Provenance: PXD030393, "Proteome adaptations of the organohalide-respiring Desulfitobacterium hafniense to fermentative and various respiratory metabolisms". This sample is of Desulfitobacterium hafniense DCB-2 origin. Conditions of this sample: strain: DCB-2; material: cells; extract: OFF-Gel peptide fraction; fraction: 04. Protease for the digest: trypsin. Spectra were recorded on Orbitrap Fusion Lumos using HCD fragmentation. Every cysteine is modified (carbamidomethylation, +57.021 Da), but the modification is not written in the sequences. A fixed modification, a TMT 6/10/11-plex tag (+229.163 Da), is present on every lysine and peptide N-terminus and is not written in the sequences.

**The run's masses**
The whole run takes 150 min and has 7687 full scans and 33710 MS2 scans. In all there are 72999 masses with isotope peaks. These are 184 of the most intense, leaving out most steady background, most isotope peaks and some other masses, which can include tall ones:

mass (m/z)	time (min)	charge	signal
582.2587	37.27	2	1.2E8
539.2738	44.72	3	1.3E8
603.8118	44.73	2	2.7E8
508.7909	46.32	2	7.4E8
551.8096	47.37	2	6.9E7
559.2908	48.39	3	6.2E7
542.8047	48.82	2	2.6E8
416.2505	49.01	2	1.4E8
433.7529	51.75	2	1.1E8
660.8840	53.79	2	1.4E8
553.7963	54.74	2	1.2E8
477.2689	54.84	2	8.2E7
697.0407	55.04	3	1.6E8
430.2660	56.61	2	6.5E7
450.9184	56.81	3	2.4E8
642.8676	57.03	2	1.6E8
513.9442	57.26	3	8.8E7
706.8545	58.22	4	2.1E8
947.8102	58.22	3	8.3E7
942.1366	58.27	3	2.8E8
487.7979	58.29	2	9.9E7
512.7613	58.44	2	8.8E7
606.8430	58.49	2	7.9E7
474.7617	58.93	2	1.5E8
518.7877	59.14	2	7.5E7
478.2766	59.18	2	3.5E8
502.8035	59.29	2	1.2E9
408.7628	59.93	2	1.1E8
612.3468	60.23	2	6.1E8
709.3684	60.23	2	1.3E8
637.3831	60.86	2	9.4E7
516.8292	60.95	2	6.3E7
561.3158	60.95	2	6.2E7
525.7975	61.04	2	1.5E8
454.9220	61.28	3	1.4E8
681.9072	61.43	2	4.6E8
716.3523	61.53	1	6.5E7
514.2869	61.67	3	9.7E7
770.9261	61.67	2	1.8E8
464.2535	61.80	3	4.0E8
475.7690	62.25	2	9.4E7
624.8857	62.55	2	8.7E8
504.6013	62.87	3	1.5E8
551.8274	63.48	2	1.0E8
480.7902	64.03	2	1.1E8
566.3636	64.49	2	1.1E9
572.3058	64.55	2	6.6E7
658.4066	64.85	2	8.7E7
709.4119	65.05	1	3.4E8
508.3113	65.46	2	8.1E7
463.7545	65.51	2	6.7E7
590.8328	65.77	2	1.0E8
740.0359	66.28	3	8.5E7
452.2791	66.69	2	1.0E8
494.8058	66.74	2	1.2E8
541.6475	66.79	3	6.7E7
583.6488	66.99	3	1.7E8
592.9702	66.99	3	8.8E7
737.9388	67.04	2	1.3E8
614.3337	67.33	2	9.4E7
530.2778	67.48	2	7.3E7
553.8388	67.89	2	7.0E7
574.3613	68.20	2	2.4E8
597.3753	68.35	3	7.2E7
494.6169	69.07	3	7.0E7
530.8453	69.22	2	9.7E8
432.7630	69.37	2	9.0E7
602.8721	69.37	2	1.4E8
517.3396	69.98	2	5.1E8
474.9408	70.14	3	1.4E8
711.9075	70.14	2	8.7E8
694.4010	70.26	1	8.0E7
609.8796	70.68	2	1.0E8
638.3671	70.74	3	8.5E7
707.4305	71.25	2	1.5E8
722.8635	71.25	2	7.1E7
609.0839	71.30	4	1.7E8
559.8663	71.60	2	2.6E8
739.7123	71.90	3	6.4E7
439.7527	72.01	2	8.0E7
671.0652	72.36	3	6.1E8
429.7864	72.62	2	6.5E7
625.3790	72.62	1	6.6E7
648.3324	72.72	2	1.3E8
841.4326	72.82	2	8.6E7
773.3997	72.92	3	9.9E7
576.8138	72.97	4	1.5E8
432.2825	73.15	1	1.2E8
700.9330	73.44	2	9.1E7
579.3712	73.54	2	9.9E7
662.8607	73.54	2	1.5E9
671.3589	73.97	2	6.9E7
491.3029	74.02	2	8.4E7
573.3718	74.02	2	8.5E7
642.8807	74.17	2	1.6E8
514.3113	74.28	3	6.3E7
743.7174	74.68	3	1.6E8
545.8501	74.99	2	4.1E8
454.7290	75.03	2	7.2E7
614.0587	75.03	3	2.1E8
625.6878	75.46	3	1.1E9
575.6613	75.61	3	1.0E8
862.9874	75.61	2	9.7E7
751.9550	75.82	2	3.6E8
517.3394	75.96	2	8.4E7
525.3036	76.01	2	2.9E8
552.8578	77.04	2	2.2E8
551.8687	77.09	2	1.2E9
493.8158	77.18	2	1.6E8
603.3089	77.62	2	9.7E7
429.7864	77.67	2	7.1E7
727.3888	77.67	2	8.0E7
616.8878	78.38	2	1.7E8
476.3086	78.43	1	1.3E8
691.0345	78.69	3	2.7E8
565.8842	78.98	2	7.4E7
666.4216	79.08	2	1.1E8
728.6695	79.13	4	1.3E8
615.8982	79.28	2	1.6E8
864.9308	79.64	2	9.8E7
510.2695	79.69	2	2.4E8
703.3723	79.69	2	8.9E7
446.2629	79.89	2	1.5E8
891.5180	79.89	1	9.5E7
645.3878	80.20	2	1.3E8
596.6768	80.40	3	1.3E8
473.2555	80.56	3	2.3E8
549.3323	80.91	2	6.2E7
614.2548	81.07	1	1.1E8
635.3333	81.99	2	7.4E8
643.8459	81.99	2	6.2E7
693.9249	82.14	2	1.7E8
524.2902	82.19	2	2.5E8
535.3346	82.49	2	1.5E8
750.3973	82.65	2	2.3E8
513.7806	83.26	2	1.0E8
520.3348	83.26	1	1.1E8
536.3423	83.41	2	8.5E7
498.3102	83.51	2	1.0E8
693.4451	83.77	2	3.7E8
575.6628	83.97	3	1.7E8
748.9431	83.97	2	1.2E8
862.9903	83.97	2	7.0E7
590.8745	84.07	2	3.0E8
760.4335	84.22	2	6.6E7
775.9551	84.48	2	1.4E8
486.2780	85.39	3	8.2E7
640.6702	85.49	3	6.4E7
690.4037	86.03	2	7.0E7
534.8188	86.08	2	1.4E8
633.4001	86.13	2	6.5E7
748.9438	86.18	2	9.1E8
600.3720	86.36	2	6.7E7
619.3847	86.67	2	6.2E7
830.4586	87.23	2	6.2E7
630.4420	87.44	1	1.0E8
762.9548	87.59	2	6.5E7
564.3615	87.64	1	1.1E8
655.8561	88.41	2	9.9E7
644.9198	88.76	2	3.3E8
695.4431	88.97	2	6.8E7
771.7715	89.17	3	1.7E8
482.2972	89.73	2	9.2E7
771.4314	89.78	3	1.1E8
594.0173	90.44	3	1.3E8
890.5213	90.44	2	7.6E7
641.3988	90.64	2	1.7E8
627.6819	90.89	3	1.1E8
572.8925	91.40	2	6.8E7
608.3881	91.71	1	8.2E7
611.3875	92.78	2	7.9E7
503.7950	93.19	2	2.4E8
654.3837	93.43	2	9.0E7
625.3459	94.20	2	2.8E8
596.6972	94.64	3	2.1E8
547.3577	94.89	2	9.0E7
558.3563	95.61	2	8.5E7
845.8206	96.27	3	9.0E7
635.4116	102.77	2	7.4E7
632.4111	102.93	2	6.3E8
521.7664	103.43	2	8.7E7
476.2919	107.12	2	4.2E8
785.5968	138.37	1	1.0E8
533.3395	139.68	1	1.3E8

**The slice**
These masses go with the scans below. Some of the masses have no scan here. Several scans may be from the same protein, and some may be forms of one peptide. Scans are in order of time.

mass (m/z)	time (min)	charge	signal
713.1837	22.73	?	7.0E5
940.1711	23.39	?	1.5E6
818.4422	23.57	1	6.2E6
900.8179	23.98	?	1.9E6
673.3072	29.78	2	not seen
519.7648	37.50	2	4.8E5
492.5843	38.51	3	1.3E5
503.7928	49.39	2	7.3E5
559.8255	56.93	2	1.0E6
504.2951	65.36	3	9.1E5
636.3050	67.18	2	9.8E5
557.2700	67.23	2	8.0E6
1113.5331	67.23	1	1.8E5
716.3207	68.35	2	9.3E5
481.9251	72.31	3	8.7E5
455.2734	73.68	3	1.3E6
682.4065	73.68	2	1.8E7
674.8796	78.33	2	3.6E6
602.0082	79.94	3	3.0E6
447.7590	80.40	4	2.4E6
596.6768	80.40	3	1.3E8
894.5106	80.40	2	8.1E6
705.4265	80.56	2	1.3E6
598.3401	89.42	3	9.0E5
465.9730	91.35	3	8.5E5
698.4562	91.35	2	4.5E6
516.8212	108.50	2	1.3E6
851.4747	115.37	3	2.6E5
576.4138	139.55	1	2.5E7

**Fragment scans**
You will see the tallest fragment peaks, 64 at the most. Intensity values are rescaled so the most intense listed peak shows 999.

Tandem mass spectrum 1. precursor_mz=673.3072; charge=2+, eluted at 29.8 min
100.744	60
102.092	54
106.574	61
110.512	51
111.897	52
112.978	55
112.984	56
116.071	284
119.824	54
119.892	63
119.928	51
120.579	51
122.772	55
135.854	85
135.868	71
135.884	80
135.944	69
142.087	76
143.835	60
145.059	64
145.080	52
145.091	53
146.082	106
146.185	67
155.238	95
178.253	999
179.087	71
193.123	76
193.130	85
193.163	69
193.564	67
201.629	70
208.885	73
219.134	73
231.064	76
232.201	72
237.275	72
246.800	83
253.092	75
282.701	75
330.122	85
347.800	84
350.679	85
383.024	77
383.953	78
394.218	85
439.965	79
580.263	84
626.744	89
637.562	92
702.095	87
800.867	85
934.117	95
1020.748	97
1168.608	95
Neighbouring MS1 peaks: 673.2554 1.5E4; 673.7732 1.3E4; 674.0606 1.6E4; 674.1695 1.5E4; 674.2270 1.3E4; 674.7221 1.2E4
Fragment annotation: nothing assigned
Candidates: unidentified

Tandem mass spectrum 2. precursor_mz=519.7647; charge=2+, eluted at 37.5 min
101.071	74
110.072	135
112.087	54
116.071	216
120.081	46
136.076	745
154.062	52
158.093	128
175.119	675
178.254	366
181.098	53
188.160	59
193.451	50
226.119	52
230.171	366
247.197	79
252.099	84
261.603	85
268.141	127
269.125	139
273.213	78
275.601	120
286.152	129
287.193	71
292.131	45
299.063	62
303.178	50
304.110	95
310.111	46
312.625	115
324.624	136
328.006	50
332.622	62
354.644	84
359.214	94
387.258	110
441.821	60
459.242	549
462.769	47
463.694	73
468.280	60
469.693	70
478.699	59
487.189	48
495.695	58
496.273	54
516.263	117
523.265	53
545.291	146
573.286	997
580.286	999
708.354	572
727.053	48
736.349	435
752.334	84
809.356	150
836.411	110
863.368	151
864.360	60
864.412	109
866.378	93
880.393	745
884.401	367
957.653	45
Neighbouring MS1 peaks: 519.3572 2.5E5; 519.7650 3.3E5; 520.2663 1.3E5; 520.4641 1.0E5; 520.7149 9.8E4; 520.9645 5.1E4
Fragment annotation: y1 +R at 175.119, y2 +Q at 303.178, y4 +GY at 523.265, y5 +G at 580.286, y7 +GN[Deamidated] at 752.334, b1 +G at 287.193, b3 +GN[Deamidated] at 459.242, b4 +G at 516.263, b5 +G at 573.286, b6 +Y at 736.349, b7 +Q at 864.412, y1-NH3 at 158.093, y2-NH3 at 286.152, a5 at 545.291, a6 at 708.354, a7 at 836.411, internal YQ at 292.131, imm(Q) at 101.071, imm(R-NH3) at 112.087, imm(Y) at 136.076, cleaved tag at 230.171
Candidates:
* GGN[Deamidated]GGYQR - firm, 99%
From: Uncharacterized protein (Dhaf_0281, B8G0T0)

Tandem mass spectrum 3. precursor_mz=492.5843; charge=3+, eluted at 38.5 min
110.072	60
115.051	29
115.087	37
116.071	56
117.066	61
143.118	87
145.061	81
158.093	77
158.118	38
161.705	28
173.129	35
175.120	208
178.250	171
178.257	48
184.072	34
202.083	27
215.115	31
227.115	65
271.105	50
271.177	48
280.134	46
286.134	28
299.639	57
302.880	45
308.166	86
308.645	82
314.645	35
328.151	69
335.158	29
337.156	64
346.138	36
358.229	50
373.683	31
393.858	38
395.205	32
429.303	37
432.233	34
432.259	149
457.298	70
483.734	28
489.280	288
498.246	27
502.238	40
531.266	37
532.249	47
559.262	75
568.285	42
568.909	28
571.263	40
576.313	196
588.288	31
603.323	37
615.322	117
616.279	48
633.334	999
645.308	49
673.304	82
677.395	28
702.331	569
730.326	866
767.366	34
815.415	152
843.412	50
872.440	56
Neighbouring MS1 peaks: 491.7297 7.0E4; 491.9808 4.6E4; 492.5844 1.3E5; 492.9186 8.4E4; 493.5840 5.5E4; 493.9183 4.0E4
Fragment annotation: nothing assigned
Candidates: unidentified

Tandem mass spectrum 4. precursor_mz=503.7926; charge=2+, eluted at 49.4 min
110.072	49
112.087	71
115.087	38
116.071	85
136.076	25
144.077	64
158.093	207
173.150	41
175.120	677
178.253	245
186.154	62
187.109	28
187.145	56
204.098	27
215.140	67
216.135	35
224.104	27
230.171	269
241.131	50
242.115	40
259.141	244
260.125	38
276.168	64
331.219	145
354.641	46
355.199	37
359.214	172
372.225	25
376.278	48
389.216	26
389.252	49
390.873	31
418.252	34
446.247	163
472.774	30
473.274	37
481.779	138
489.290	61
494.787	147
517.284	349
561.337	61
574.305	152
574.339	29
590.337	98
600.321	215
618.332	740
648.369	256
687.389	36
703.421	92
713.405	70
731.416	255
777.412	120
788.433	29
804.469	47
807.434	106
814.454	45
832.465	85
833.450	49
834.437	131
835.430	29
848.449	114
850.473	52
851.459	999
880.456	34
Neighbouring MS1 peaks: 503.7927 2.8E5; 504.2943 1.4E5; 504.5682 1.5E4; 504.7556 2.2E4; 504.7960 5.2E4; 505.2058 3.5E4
Fragment annotation: y1 +R at 175.120, y2 +T at 276.168, y3 +L at 389.252, y5 +AT at 561.337, y6 +S at 648.369, b1 +E at 359.214, b2 +S at 446.247, b3 +A at 517.284, b4 +T at 618.332, b5 +L at 731.416, b6 +T at 832.465, y1-NH3 at 158.093, y2-NH3 at 259.141, y3-NH3 at 372.225, y4-NH3 at 473.274, b4-H2O at 600.321, b5-H2O at 713.405, b6-H2O at 814.454, a1 at 331.219, a2 at 418.252, a3 at 489.290, a4 at 590.337, a5 at 703.421, a6 at 804.469, prec-H2O 2+ at 494.787, internal TL-CO at 187.145, internal TL at 215.140, internal SAT-H2O at 242.115, internal SAT at 260.125, imm(R-NH3) at 112.087, cleaved tag at 230.171
Candidates:
* ESATLTR - firm, 99%
From: Uncharacterized protein (Dhaf_3159, B8G1C9)

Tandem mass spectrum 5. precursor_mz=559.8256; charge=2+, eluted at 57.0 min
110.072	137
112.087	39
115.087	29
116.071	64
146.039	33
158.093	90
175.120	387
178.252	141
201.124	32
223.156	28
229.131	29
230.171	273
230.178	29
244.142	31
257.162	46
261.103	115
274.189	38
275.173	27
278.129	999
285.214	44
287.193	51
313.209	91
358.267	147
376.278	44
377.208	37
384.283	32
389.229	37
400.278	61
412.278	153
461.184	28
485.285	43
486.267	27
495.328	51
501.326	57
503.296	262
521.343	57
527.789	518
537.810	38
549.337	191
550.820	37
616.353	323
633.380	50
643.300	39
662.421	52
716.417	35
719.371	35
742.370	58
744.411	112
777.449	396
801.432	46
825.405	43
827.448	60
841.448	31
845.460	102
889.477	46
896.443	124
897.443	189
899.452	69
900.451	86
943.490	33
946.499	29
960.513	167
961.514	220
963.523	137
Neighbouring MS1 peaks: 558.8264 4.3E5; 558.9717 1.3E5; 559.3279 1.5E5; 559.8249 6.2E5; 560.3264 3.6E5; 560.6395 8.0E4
Fragment annotation: y1 +R at 175.120, y2 +V at 274.189, y4 +QT at 503.296, y6 +TD at 719.371, b1 +G at 287.193, b2 +L at 400.278, b3 +T at 501.326, b4 +D at 616.353, b5 +Q at 744.411, b6 +T at 845.460, y1-NH3 at 158.093, y2-NH3 at 257.162, y4-H2O at 485.285, y4-NH3 at 486.267, b6-H2O at 827.448, a5 at 716.417, prec-H2O 2+ at 550.820, imm(R-NH3) at 112.087, cleaved tag at 230.171
Candidates:
* GLTDQTVR - firm, 99%
From: Glycosyl transferase family 2 (Dhaf_4474, B8FWH8)

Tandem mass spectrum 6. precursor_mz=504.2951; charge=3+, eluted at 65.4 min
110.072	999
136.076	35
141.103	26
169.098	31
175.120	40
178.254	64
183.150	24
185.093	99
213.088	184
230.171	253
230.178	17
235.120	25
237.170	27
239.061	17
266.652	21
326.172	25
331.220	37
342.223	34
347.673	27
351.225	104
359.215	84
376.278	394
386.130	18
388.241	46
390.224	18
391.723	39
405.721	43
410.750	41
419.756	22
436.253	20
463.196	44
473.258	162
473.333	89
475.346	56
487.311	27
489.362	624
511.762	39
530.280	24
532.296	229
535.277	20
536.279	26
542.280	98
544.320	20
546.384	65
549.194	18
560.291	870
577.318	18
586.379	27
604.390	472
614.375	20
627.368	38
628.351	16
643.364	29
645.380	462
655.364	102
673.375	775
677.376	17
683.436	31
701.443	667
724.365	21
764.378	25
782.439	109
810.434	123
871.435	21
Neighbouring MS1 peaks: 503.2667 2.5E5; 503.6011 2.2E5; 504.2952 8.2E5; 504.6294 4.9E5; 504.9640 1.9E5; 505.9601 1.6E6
Fragment annotation: y1 +K at 376.278, y2 +L at 489.362, y3 +D at 604.390, y4 +P at 701.443, y4 2+ at 351.225, y5 2+ +H at 419.756, b1 +E at 359.215, b2 +N at 473.258, b3 +S at 560.291, b4 +L at 673.375, b5 +H at 810.434, b5 2+ at 405.721, b7 2+ +PD at 511.762, y3-H2O at 586.379, y4-H2O at 683.436, y4-H2O 2+ at 342.223, y5-H2O 2+ at 410.750, b3-H2O at 542.280, b4-H2O at 655.364, a1 at 331.220, a3 at 532.296, a4 at 645.380, a5 at 782.439, internal PD-CO at 185.093, internal PD at 213.088, internal HP at 235.120, internal PDL at 326.172, imm(H) at 110.072, cleaved tag at 230.171
Candidates:
* ENSLHPDLK - firm, 99%
From: PEP-utilising protein mobile region (Dhaf_4241, B8FUH8)

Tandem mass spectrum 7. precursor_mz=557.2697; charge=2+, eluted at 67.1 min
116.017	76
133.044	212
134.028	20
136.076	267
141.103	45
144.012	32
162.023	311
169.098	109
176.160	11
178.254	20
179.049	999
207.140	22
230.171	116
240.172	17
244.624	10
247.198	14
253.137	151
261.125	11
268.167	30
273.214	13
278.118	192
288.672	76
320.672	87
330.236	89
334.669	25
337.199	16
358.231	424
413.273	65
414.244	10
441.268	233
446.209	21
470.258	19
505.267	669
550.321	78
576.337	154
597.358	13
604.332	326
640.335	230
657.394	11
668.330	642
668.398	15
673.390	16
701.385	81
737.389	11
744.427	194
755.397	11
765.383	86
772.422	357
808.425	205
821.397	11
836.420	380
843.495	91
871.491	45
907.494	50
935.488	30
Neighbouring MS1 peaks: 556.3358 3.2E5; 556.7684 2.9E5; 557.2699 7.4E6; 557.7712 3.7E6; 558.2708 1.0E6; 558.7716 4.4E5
Fragment annotation: y1 +C at 179.049, y2 +V at 278.118, y4 +PA at 446.209, b1 +Q at 358.231, b2 +M[Oxidation] at 505.267, b3 +Y at 668.330, b4 +P at 765.383, b5 +A at 836.420, b6 +V at 935.488, b2-CH4SO at 441.268, b3-CH4SO at 604.332, b4-CH4SO at 701.385, b5-CH4SO at 772.422, b6-CH4SO at 871.491, a1 at 330.236, a3 at 640.335, a4 at 737.389, a5 at 808.425, a6 at 907.494, internal PA-CO at 141.103, internal PA at 169.098, internal YP at 261.125, internal PAV at 268.167, imm(C(cam)) at 133.044, imm(Y) at 136.076, cleaved tag at 230.171
Candidates:
* QM[Oxidation]YPAVC - firm, 99%
From: Uncharacterized protein (Dhaf_0281, B8G0T0)

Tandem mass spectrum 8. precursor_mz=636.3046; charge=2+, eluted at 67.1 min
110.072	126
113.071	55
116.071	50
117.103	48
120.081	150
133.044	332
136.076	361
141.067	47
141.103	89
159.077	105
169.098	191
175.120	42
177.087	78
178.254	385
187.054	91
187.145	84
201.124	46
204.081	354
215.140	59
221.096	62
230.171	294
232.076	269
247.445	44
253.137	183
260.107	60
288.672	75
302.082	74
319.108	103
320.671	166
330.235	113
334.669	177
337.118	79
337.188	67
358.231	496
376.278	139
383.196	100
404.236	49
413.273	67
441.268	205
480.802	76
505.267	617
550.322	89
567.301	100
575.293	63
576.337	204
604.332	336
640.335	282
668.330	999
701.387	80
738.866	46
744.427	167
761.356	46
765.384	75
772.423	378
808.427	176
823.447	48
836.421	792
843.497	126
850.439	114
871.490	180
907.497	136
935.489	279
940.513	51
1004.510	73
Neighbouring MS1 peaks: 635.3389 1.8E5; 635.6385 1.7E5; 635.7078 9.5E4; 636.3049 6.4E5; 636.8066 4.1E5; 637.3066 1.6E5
Against scan 7, the neutral mass is about 158.07 Da heavier. The peaks in common include that scan's b1, b2, b3, b4, b5 and b6. Moved by the same mass: that scan's y1 to 337.118 (y3 here).
Fragment annotation: y2 +AS at 177.087, y3 +C at 337.118, b1 +Q at 358.231, b2 +M[Oxidation] at 505.267, b3 +Y at 668.330, b4 +P at 765.384, b5 +A at 836.421, b6 +V at 935.489, y2-H2O at 159.077, y3-H2O at 319.108, b2-CH4SO at 441.268, b3-CH4SO at 604.332, b4-CH4SO at 701.387, b5-CH4SO at 772.423, b6-CH4SO at 871.490, a1 at 330.235, a3 at 640.335, a5 at 808.427, a6 at 907.497, imm(C(cam)) at 133.044, imm(Y) at 136.076, cleaved tag at 230.171
Candidates:
* QM[Oxidation]YPAVCAS - firm, 99%
From: Uncharacterized protein (Dhaf_0281, B8G0T0)

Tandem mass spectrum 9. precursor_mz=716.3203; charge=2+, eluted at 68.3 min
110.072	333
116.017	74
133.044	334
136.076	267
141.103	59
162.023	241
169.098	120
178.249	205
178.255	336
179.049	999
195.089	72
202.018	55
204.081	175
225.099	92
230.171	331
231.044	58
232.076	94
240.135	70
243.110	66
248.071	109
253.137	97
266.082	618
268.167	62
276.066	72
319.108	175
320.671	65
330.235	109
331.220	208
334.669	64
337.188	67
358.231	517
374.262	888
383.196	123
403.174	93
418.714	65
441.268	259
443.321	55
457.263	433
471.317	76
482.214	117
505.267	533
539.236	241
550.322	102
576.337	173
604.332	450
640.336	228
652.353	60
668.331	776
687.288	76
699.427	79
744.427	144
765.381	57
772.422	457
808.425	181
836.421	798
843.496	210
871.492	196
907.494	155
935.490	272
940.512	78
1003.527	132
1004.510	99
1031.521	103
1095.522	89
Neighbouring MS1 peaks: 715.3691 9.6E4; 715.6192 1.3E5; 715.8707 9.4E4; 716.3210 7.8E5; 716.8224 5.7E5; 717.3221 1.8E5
Compared with scan 8, the neutral mass is about 160.03 Da heavier. Shared peaks include scan 8's b1, b2, b3, b4, b5 and b6.
Fragment annotation: y1 +C at 179.049, y2 +S at 266.082, b1 +Q at 358.231, b2 +M[Oxidation] at 505.267, b3 +Y at 668.331, b4 +P at 765.381, b5 +A at 836.421, b6 +V at 935.490, b7 +C at 1095.522, y2-H2O at 248.071, y3-H2O at 319.108, b2-CH4SO at 441.268, b3-CH4SO at 604.332, b5-CH4SO at 772.422, b6-CH4SO at 871.492, b7-CH4SO at 1031.521, a1 at 330.235, a3 at 640.336, a5 at 808.425, a6 at 907.494, internal PAV at 268.167, imm(C(cam)) at 133.044, imm(Y) at 136.076, cleaved tag at 230.171
Candidates:
* QM[Oxidation]YPAVCASC - firm, 99%
From: Uncharacterized protein (Dhaf_0281, B8G0T0)

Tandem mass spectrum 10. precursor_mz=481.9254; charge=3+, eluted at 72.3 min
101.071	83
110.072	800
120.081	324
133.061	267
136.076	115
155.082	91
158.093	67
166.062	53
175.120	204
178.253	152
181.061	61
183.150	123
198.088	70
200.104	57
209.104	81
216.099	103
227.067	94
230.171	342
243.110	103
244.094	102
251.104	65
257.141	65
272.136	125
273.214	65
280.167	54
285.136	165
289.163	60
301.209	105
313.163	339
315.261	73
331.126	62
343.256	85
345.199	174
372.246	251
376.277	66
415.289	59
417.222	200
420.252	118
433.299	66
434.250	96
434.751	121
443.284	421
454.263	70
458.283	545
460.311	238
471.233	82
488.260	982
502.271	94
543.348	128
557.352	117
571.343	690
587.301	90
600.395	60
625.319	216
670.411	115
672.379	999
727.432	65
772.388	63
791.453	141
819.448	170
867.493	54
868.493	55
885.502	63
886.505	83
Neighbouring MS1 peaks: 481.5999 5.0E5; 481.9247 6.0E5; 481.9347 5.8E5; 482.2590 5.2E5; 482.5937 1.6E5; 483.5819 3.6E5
Fragment annotation: y1 +R at 175.120, y2 +N at 289.163, y3 +Q at 417.222, y4 +A at 488.260, y5 +H at 625.319, y5 2+ at 313.163, y6 +F at 772.388, b1 +L at 343.256, b2 +D at 458.283, b3 +V at 557.352, b4 +D at 672.379, b5 +F at 819.448, y1-NH3 at 158.093, y2-NH3 at 272.136, y4-NH3 at 471.233, a1 at 315.261, a5 at 791.453, internal AQ at 200.104, internal HA at 209.104, internal QN at 243.110, internal FH-CO at 257.141, internal FH at 285.136, imm(Q) at 101.071, imm(H) at 110.072, imm(F) at 120.081, cleaved tag at 230.171
Candidates:
* LDVDFHAQNR - firm, 99%
From: histidine kinase (Dhaf_1231, B8G173)

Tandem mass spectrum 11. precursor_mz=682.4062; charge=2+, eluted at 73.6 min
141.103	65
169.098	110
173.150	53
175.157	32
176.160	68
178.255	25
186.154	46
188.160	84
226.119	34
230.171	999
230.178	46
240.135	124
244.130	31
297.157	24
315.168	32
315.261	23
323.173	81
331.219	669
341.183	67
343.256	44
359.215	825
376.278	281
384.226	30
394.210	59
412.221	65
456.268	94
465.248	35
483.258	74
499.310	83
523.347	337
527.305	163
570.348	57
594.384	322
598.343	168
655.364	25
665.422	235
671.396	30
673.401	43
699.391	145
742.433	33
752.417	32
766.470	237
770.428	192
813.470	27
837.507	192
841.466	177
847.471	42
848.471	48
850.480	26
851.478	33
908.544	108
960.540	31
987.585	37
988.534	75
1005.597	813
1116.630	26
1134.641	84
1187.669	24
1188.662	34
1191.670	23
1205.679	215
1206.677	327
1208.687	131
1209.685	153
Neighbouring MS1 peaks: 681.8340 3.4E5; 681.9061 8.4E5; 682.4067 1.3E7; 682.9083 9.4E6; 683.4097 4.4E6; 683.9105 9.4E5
Fragment annotation: y1 +K at 376.278, y2 +F at 523.347, y3 +A at 594.384, y4 +A at 665.422, y5 +T at 766.470, y6 +A at 837.507, y7 +A at 908.544, y8 +P at 1005.597, b1 +E at 359.215, b2 +P at 456.268, b3 +A at 527.305, b4 +A at 598.343, b5 +T at 699.391, b6 +A at 770.428, b7 +A at 841.466, b8 +F at 988.534, y8-H2O at 987.585, b6-H2O at 752.417, a1 at 331.219, a3 at 499.310, a4 at 570.348, a5 at 671.396, a6 at 742.433, a7 at 813.470, a8 at 960.540, prec-H2O 2+ at 673.401, internal PA-CO at 141.103, internal PA at 169.098, internal AAT-H2O at 226.119, internal PAA at 240.135, internal AAT at 244.130, internal AATA at 315.168, internal PAAT at 341.183, internal PAATA at 412.221, internal PAATAA at 483.258, cleaved tag at 230.171
Candidates:
* EPAATAAFK - firm, 99%
From: Extracellular ligand-binding receptor (Dhaf_4926, B8G0I4)

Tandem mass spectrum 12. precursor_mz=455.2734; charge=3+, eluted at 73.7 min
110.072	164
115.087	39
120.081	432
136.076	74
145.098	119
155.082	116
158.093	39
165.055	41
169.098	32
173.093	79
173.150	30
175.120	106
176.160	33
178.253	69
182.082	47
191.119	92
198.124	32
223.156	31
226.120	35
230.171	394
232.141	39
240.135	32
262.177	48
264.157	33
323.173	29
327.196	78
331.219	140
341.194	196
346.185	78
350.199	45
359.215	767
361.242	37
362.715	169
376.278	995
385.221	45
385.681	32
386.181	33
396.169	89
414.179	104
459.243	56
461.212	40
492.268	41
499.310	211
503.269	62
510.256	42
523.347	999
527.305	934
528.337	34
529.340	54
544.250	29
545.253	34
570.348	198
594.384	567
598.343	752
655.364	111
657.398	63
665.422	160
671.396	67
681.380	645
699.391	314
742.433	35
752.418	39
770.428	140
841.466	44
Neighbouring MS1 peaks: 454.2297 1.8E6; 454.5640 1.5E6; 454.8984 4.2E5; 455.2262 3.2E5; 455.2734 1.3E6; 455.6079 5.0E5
Same neutral mass as scan 11, at another charge and at about the same time. The peaks in common include scan 11's b4, b5, b6, b7, y1, y2, y3 and y4.
Fragment annotation: y1 +K at 376.278, y2 +F at 523.347, y2 2+ at 262.177, y3 +A at 594.384, y4 +A at 665.422, b1 +E at 359.215, b3 +PA at 527.305, b4 +A at 598.343, b5 +T at 699.391, b6 +A at 770.428, b7 +A at 841.466, b5-H2O at 681.380, b6-H2O at 752.418, a1 at 331.219, a3 at 499.310, a4 at 570.348, a5 at 671.396, a6 at 742.433, internal AT-CO at 145.098, internal AT-H2O at 155.082, internal PA at 169.098, internal AT at 173.093, internal PAA at 240.135, imm(F) at 120.081, cleaved tag at 230.171
Candidates:
* EPAATAAFK - firm, 99%
From: Extracellular ligand-binding receptor (Dhaf_4926, B8G0I4)

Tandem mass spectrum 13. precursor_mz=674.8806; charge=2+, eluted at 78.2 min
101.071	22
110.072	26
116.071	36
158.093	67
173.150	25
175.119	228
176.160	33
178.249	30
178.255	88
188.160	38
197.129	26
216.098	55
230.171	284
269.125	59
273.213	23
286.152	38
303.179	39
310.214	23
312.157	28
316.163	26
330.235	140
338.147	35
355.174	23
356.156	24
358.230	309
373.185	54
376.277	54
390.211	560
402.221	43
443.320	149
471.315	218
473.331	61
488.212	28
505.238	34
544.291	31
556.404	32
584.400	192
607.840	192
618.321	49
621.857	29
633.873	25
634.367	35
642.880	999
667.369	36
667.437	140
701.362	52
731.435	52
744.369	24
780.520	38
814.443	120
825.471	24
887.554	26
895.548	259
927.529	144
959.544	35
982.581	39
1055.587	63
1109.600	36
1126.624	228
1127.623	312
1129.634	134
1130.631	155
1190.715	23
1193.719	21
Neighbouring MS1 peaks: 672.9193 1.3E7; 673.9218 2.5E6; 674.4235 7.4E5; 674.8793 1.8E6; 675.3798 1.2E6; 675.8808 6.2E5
Fragment annotation: y1 +R at 175.119, y2 +Q at 303.179, y3 +S at 390.211, y4 +D at 505.238, y5 +L at 618.321, b1 +Q at 358.230, b2 +I at 471.315, b3 +L at 584.400, b4 +M[Oxidation] at 731.435, b6 +LD at 959.544, y1-NH3 at 158.093, y2-NH3 at 286.152, y3-NH3 at 373.185, y4-NH3 at 488.212, y6-CH4SO at 701.362, y7-CH4SO at 814.443, y8-CH4SO at 927.529, b4-CH4SO at 667.437, b5-CH4SO at 780.520, b6-CH4SO at 895.548, b7-CH4SO at 982.581, a1 at 330.235, a2 at 443.320, a3 at 556.404, prec-CH4SO 2+ at 642.880, imm(Q) at 101.071, cleaved tag at 230.171
Candidates:
* QILM[Oxidation]LDSQR - firm, 99%
From: Extracellular solute-binding protein family 1 (Dhaf_2583, B8FVA1)

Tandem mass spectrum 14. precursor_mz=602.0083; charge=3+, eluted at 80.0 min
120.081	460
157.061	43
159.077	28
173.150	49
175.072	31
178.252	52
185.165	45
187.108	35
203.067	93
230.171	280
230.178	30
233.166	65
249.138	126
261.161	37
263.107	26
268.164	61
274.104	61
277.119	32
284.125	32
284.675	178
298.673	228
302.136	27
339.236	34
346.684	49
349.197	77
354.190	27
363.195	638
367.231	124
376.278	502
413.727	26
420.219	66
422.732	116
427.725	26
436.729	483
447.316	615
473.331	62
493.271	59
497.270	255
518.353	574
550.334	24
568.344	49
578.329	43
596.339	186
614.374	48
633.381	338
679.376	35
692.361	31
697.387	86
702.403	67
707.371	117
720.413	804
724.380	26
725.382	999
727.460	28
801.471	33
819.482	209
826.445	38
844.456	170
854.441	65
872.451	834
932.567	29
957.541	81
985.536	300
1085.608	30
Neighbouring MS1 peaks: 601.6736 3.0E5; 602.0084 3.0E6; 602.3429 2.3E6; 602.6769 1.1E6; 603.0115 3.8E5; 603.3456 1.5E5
Fragment annotation: y1 +K at 376.278, y2 +A at 447.316, y3 +A at 518.353, y4 +D at 633.381, y5 +S at 720.413, y6 +V at 819.482, y7 +L at 932.567, b2 +H[Oxidation]N at 497.270, b2 2+ at 249.138, b3 +V at 596.339, b3 2+ at 298.673, b4 +E at 725.382, b4 2+ at 363.195, b5 +F at 872.451, b5 2+ at 436.729, b6 +L at 985.536, b6 2+ at 493.271, y5-H2O at 702.403, y6-H2O at 801.471, b3-H2O at 578.329, b4-H2O at 707.371, b4-H2O 2+ at 354.190, b5-H2O at 854.441, b5-H2O 2+ at 427.725, a3 at 568.344, a4 at 697.387, a5 at 844.456, a6 at 957.541, internal SD-CO at 175.072, internal VS at 187.108, internal SD at 203.067, internal FL-CO at 233.166, internal FL at 261.161, internal SDA at 274.104, internal EF at 277.119, internal VSD-H2O at 284.125, internal VSD at 302.136, imm(F) at 120.081, cleaved tag at 230.171
Candidates:
* H[Oxidation]NVEFLVSDAAK - tentative, 40%
* anything else - tentative, 60%
From: Sulfite reductase, dissimilatory-type beta subunit (Dhaf_0253, B8G0Q2), if the peptide is right

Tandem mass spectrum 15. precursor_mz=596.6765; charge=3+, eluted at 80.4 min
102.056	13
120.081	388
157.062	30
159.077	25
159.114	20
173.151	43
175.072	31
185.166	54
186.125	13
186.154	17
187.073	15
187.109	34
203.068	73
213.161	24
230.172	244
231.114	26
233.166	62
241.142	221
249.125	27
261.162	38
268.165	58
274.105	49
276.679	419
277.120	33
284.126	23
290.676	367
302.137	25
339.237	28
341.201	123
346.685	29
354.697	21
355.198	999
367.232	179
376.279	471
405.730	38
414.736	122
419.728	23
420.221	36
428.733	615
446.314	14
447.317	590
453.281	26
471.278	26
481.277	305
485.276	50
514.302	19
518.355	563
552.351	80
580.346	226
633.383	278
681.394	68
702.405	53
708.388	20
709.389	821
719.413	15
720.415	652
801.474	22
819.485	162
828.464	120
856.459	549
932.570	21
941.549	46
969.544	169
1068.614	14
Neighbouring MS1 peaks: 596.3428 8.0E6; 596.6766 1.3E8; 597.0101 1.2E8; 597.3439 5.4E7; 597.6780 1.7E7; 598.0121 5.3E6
Fragment annotation: y1 +K at 376.279, y2 +A at 447.317, y3 +A at 518.355, y4 +D at 633.383, y5 +S at 720.415, y6 +V at 819.485, y7 +L at 932.570, b1 +H at 367.232, b2 +N at 481.277, b2 2+ at 241.142, b3 +V at 580.346, b3 2+ at 290.676, b4 +E at 709.389, b4 2+ at 355.198, b5 +F at 856.459, b5 2+ at 428.733, b6 +L at 969.544, b6 2+ at 485.276, b7 +V at 1068.614, y5-H2O at 702.405, y6-H2O at 801.474, b4-NH3 2+ at 346.685, b5-H2O 2+ at 419.728, b5-NH3 2+ at 420.221, a1 at 339.237, a2 at 453.281, a3 at 552.351, a4 at 681.394, a5 at 828.464, a6 at 941.549, internal DA-CO at 159.077, internal VS-CO at 159.114, internal SD-CO at 175.072, internal LV-CO at 185.166, internal DA at 187.073, internal VS at 187.109, internal SD at 203.068, internal LV at 213.161, internal FL-CO at 233.166, internal EF-CO at 249.125, internal FL at 261.162, internal SDA at 274.105, internal EF at 277.120, internal VSD-H2O at 284.126, internal VSD at 302.137, imm(E) at 102.056, imm(F) at 120.081, cleaved tag at 230.172
Candidates:
* HNVEFLVSDAAK - firm, 99%
From: Sulfite reductase, dissimilatory-type beta subunit (Dhaf_0253, B8G0Q2)

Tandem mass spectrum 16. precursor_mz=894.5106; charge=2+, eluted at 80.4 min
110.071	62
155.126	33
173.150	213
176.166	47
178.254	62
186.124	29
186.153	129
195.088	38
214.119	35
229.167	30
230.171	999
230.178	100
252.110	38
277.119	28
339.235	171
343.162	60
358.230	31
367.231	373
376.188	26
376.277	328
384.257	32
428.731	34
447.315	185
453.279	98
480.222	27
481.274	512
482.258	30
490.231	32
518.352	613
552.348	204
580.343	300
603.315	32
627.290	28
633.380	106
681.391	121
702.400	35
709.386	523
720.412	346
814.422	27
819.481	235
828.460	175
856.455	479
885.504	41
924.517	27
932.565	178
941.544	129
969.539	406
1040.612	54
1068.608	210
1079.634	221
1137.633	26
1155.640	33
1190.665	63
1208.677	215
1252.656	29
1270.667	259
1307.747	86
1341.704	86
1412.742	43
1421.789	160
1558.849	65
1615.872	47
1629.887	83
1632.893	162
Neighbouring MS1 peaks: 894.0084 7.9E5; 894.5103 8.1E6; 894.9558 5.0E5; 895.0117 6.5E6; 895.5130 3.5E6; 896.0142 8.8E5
The same neutral mass as scan 15, at another charge and at about the same time. Shared peaks include that scan's b7, y1, y2, y3, y4, y5, y6 and y7.
Fragment annotation: y1 +K at 376.277, y2 +A at 447.315, y3 +A at 518.352, y4 +D at 633.380, y5 +S at 720.412, y6 +V at 819.481, y7 +L at 932.565, y8 +F at 1079.634, y9 +E at 1208.677, y10 +V at 1307.747, y11 +N at 1421.789, b1 +H at 367.231, b2 +N at 481.274, b3 +V at 580.343, b4 +E at 709.386, b5 +F at 856.455, b6 +L at 969.539, b7 +V at 1068.608, b8 +S at 1155.640, b9 +D at 1270.667, b10 +A at 1341.704, b11 +A at 1412.742, y5-H2O at 702.400, y9-H2O at 1190.665, b8-H2O at 1137.633, b9-H2O at 1252.656, a1 at 339.235, a2 at 453.279, a3 at 552.348, a4 at 681.391, a5 at 828.460, a6 at 941.544, a7 at 1040.612, prec-H2O 2+ at 885.504, internal NV-CO at 186.124, internal NV at 214.119, internal EF at 277.119, internal NVE at 343.162, internal VEF at 376.188, internal NVEF at 490.231, imm(H) at 110.071, cleaved tag at 230.171
Candidates:
* HNVEFLVSDAAK - firm, 99%
From: Sulfite reductase, dissimilatory-type beta subunit (Dhaf_0253, B8G0Q2)

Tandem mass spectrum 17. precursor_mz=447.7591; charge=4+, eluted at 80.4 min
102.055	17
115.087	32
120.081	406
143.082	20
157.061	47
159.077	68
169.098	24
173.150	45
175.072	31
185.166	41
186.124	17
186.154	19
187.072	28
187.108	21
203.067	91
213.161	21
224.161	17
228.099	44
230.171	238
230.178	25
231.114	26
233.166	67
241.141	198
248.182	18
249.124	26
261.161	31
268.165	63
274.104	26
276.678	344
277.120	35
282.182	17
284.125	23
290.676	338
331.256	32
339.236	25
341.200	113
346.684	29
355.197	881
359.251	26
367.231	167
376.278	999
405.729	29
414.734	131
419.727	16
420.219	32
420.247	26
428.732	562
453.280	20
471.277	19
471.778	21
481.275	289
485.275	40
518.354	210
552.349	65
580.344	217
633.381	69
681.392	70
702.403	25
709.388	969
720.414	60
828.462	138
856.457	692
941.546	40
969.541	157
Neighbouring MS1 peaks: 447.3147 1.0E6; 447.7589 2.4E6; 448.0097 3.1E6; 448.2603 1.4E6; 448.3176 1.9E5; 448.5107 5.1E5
The same neutral mass as scan 15, at another charge and at about the same time. Shared peaks include scan 15's b5, b5 2+, b6, b6 2+, y1, y3, y4 and y5.
Fragment annotation: y1 +K at 376.278, y2 2+ +A at 224.161, y3 +A at 518.354, y4 +D at 633.381, y5 +S at 720.414, b1 +H at 367.231, b2 +N at 481.275, b2 2+ at 241.141, b3 +V at 580.344, b3 2+ at 290.676, b4 +E at 709.388, b4 2+ at 355.197, b5 +F at 856.457, b5 2+ at 428.732, b6 +L at 969.541, b6 2+ at 485.275, y1-NH3 at 359.251, y5-H2O at 702.403, b4-NH3 2+ at 346.684, b5-H2O 2+ at 419.727, b5-NH3 2+ at 420.219, a1 at 339.236, a2 at 453.280, a3 at 552.349, a4 at 681.392, a5 at 828.462, a6 at 941.546, internal AA-CO at 115.087, internal AA at 143.082, internal DA-CO at 159.077, internal VS-H2O at 169.098, internal SD-CO at 175.072, internal LV-CO at 185.166, internal DA at 187.072, internal VS at 187.108, internal SD at 203.067, internal LV at 213.161, internal FL-CO at 233.166, internal EF-CO at 249.124, internal FL at 261.161, internal SDA at 274.104, internal EF at 277.120, imm(E) at 102.055, imm(F) at 120.081, cleaved tag at 230.171
Candidates:
* HNVEFLVSDAAK - firm, 99%
From: Sulfite reductase, dissimilatory-type beta subunit (Dhaf_0253, B8G0Q2)

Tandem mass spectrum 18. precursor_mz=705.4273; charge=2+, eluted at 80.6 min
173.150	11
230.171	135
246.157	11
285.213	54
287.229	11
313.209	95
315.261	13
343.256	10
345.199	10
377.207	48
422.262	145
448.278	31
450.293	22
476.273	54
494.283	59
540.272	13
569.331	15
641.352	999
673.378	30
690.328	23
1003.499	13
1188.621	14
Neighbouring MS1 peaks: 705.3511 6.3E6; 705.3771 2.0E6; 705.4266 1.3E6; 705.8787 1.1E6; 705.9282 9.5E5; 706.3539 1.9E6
Fragment annotation: b1 +D at 345.199, cleaved tag at 230.171
Candidates:
* DVVGGTLYK - tentative, 60%
* anything else - tentative, 40%
From: 4Fe-4S ferredoxin iron-sulfur binding domain protein (Dhaf_4270, B8FUK5), if the peptide is right

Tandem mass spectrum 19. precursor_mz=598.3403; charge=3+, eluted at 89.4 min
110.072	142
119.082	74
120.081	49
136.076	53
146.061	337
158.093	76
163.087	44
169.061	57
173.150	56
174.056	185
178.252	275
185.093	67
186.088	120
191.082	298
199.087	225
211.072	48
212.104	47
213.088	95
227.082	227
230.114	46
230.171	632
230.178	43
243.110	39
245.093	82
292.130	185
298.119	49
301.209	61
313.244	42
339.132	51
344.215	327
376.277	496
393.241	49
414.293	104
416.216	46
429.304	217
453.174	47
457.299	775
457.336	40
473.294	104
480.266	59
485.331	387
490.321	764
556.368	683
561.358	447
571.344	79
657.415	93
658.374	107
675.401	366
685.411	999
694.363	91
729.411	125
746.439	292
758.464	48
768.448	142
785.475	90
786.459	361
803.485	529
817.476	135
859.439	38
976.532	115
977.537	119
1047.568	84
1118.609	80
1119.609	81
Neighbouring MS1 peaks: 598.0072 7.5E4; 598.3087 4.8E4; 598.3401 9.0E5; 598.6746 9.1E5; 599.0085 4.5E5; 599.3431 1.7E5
Fragment annotation: y1 +K at 376.277, y2 +N at 490.321, y3 +A at 561.358, y4 +N at 675.401, y5 +A at 746.439, y6 +A at 817.476, b1 +N at 344.215, b2 +I at 457.299, b3 +V at 556.368, b4 +E at 685.411, b5 +T at 786.459, b6 +W[Trp->Kynurenin] at 976.532, b7 +A at 1047.568, b8 +A at 1118.609, y2-NH3 at 473.294, y4-NH3 at 658.374, y5-NH3 at 729.411, b5-H2O at 768.448, a2 at 429.304, a4 at 657.415, a5 at 758.464, internal AN-CO at 158.093, internal AN at 186.088, internal TW[Trp->Kynurenin] at 292.130, cleaved tag at 230.171, b6 iso1 at 977.537, b8 iso1 at 1119.609
Candidates:
* NIVETW[Trp->Kynurenin]AANANK - good, 90%
From: Sulfite reductase, dissimilatory-type beta subunit (Dhaf_0253, B8G0Q2)

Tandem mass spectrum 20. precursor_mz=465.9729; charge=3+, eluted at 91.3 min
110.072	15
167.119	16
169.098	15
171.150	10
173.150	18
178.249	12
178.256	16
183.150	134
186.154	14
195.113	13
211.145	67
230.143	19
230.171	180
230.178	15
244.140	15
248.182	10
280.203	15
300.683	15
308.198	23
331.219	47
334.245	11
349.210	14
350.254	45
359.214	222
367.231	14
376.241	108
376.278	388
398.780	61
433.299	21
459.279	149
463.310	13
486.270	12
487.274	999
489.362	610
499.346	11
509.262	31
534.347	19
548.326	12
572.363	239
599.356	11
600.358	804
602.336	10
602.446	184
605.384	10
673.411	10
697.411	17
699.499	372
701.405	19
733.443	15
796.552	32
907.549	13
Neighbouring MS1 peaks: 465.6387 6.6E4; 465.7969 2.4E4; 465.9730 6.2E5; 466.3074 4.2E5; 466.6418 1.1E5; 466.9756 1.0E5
Fragment annotation: y1 +K at 376.278, y2 +I at 489.362, y3 +I at 602.446, y4 +P at 699.499, y4 2+ at 350.254, y5 +P at 796.552, y5 2+ at 398.780, b1 +E at 359.214, b2 +Q at 487.274, b3 +L at 600.358, b4 +P at 697.411, b6 +PI at 907.549, a1 at 331.219, a2 at 459.279, a3 at 572.363, internal PP-CO at 167.119, internal LP-CO at 183.150, internal PP at 195.113, internal LP at 211.145, internal LPP at 308.198, cleaved tag at 230.171
Candidates:
* EQLPPIIK - firm, 99%
From: Sulfite reductase, dissimilatory-type beta subunit (Dhaf_0253, B8G0Q2)

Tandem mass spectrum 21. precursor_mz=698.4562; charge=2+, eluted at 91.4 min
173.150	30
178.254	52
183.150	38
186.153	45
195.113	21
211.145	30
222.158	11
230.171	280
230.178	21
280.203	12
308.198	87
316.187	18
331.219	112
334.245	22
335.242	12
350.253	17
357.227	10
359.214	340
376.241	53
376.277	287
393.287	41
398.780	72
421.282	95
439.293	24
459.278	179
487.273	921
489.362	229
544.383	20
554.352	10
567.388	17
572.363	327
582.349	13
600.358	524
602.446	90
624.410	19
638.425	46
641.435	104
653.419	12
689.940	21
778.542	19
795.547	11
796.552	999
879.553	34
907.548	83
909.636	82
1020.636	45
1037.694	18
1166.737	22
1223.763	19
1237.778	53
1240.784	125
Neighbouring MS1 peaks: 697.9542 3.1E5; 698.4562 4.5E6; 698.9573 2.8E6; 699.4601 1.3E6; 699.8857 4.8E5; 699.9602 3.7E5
Same neutral mass as scan 20, at another charge and at about the same time. The peaks in common include scan 20's b3, b6, y1, y2, y3, y4 2+, y5 and y5 2+.
Fragment annotation: y1 +K at 376.277, y2 +I at 489.362, y3 +I at 602.446, y4 2+ +P at 350.253, y5 +P at 796.552, y5 2+ at 398.780, y6 +L at 909.636, y7 +Q at 1037.694, b1 +E at 359.214, b2 +Q at 487.273, b3 +L at 600.358, b6 +PPI at 907.548, b7 +I at 1020.636, b3-H2O at 582.349, a1 at 331.219, a2 at 459.278, a3 at 572.363, a6 at 879.553, prec-NH3 2+ at 689.940, internal LP-CO at 183.150, internal PP at 195.113, internal LP at 211.145, internal LPP at 308.198, internal LPPI at 421.282, cleaved tag at 230.171
Candidates:
* EQLPPIIK - firm, 99%
From: Sulfite reductase, dissimilatory-type beta subunit (Dhaf_0253, B8G0Q2)

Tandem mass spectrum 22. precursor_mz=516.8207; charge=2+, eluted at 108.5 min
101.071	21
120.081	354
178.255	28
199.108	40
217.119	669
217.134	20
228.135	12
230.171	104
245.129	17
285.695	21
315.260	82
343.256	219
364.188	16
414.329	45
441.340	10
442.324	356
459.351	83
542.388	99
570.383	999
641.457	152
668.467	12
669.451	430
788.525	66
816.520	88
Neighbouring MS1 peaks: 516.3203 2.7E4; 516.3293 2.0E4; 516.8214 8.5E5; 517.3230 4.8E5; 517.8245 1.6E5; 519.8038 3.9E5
Fragment annotation: y2 +PT at 217.119, y3 +F at 364.188, b1 +L at 343.256, b2 +V at 442.324, b3 +Q at 570.383, b4 +V at 669.451, b5 +F at 816.520, y2-H2O at 199.108, a1 at 315.260, a2 at 414.329, a3 at 542.388, a4 at 641.457, a5 at 788.525, internal FP-CO at 217.134, internal VQ at 228.135, internal FP at 245.129, imm(Q) at 101.071, imm(F) at 120.081, cleaved tag at 230.171
Candidates:
* LVQVFPT - good, 95%
From: Extracellular ligand-binding receptor (Dhaf_4926, B8G0I4)

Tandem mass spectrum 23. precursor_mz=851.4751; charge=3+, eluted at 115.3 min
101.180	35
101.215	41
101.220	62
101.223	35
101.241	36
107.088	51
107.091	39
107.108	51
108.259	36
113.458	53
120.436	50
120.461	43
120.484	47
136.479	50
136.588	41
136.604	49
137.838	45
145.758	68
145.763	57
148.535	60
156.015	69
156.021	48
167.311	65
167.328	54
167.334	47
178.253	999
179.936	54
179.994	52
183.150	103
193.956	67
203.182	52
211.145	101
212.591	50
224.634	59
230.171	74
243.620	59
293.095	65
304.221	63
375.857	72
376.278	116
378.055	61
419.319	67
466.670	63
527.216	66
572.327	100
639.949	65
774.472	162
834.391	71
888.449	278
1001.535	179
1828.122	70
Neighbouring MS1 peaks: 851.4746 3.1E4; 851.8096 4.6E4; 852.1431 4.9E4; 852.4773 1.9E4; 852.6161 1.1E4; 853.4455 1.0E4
Fragment annotation: nothing assigned
Candidates: not identified

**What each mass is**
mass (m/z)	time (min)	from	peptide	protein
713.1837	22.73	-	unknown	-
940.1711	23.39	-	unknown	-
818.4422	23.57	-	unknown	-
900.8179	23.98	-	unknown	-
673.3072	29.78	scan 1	unknown	-
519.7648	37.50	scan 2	GGN[Deamidated]GGYQR	Uncharacterized protein (B8G0T0)
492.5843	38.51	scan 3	unknown	-
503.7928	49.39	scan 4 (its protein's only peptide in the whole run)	ESATLTR	Uncharacterized protein (B8G1C9) (rests on one peptide)
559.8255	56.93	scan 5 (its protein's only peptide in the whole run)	GLTDQTVR	Glycosyl transferase family 2 (B8FWH8) (rests on one peptide)
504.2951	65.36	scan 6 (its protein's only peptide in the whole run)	ENSLHPDLK	PEP-utilising protein mobile region (B8FUH8) (rests on one peptide)
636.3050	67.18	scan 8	QM[Oxidation]YPAVCAS	Uncharacterized protein (B8G0T0)
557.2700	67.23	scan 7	QM[Oxidation]YPAVC	Uncharacterized protein (B8G0T0)
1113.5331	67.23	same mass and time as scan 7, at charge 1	QM[Oxidation]YPAVC	Uncharacterized protein (B8G0T0)
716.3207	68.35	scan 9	QM[Oxidation]YPAVCASC	Uncharacterized protein (B8G0T0)
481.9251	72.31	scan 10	LDVDFHAQNR	histidine kinase (B8G173)
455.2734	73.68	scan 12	EPAATAAFK	Extracellular ligand-binding receptor (B8G0I4)
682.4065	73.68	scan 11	EPAATAAFK	Extracellular ligand-binding receptor (B8G0I4)
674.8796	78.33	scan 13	QILM[Oxidation]LDSQR	Extracellular solute-binding protein family 1 (B8FVA1)
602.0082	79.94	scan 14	H[Oxidation]NVEFLVSDAAK (only a guess)	Sulfite reductase, dissimilatory-type beta subunit (B8G0Q2), if the peptide is right
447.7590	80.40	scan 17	HNVEFLVSDAAK	Sulfite reductase, dissimilatory-type beta subunit (B8G0Q2)
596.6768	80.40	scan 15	HNVEFLVSDAAK	Sulfite reductase, dissimilatory-type beta subunit (B8G0Q2)
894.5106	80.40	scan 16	HNVEFLVSDAAK	Sulfite reductase, dissimilatory-type beta subunit (B8G0Q2)
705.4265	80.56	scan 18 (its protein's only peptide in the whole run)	DVVGGTLYK (uncertain)	4Fe-4S ferredoxin iron-sulfur binding domain protein (B8FUK5), if the peptide is right (rests on one peptide)
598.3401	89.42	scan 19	NIVETW[Trp->Kynurenin]AANANK	Sulfite reductase, dissimilatory-type beta subunit (B8G0Q2)
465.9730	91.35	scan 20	EQLPPIIK	Sulfite reductase, dissimilatory-type beta subunit (B8G0Q2)
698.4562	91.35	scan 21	EQLPPIIK	Sulfite reductase, dissimilatory-type beta subunit (B8G0Q2)
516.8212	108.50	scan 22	LVQVFPT	Extracellular ligand-binding receptor (B8G0I4)
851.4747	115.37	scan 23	unknown	-
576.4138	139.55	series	probably an ethoxylated polymer, in a series with steps of C2H4O	-

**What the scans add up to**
- Scans 2, 7, 8 and 9: 4 peptides of Uncharacterized protein (Dhaf_0281, B8G0T0). These scans cover residues 51-58 and 62-71 of its 99 residues.
- Scans 11, 12 and 22: 2 peptides of Extracellular ligand-binding receptor (Dhaf_4926, B8G0I4). These scans cover residues 40-48 and 353-359 of its 396 residues.
- Scans 15, 16, 17, 19, 20 and 21: 3 peptides of Sulfite reductase, dissimilatory-type beta subunit (Dhaf_0253, B8G0Q2). These scans cover residues 13-20, 84-95 and 294-305 of its 352 residues. Scan 14 may belong here too.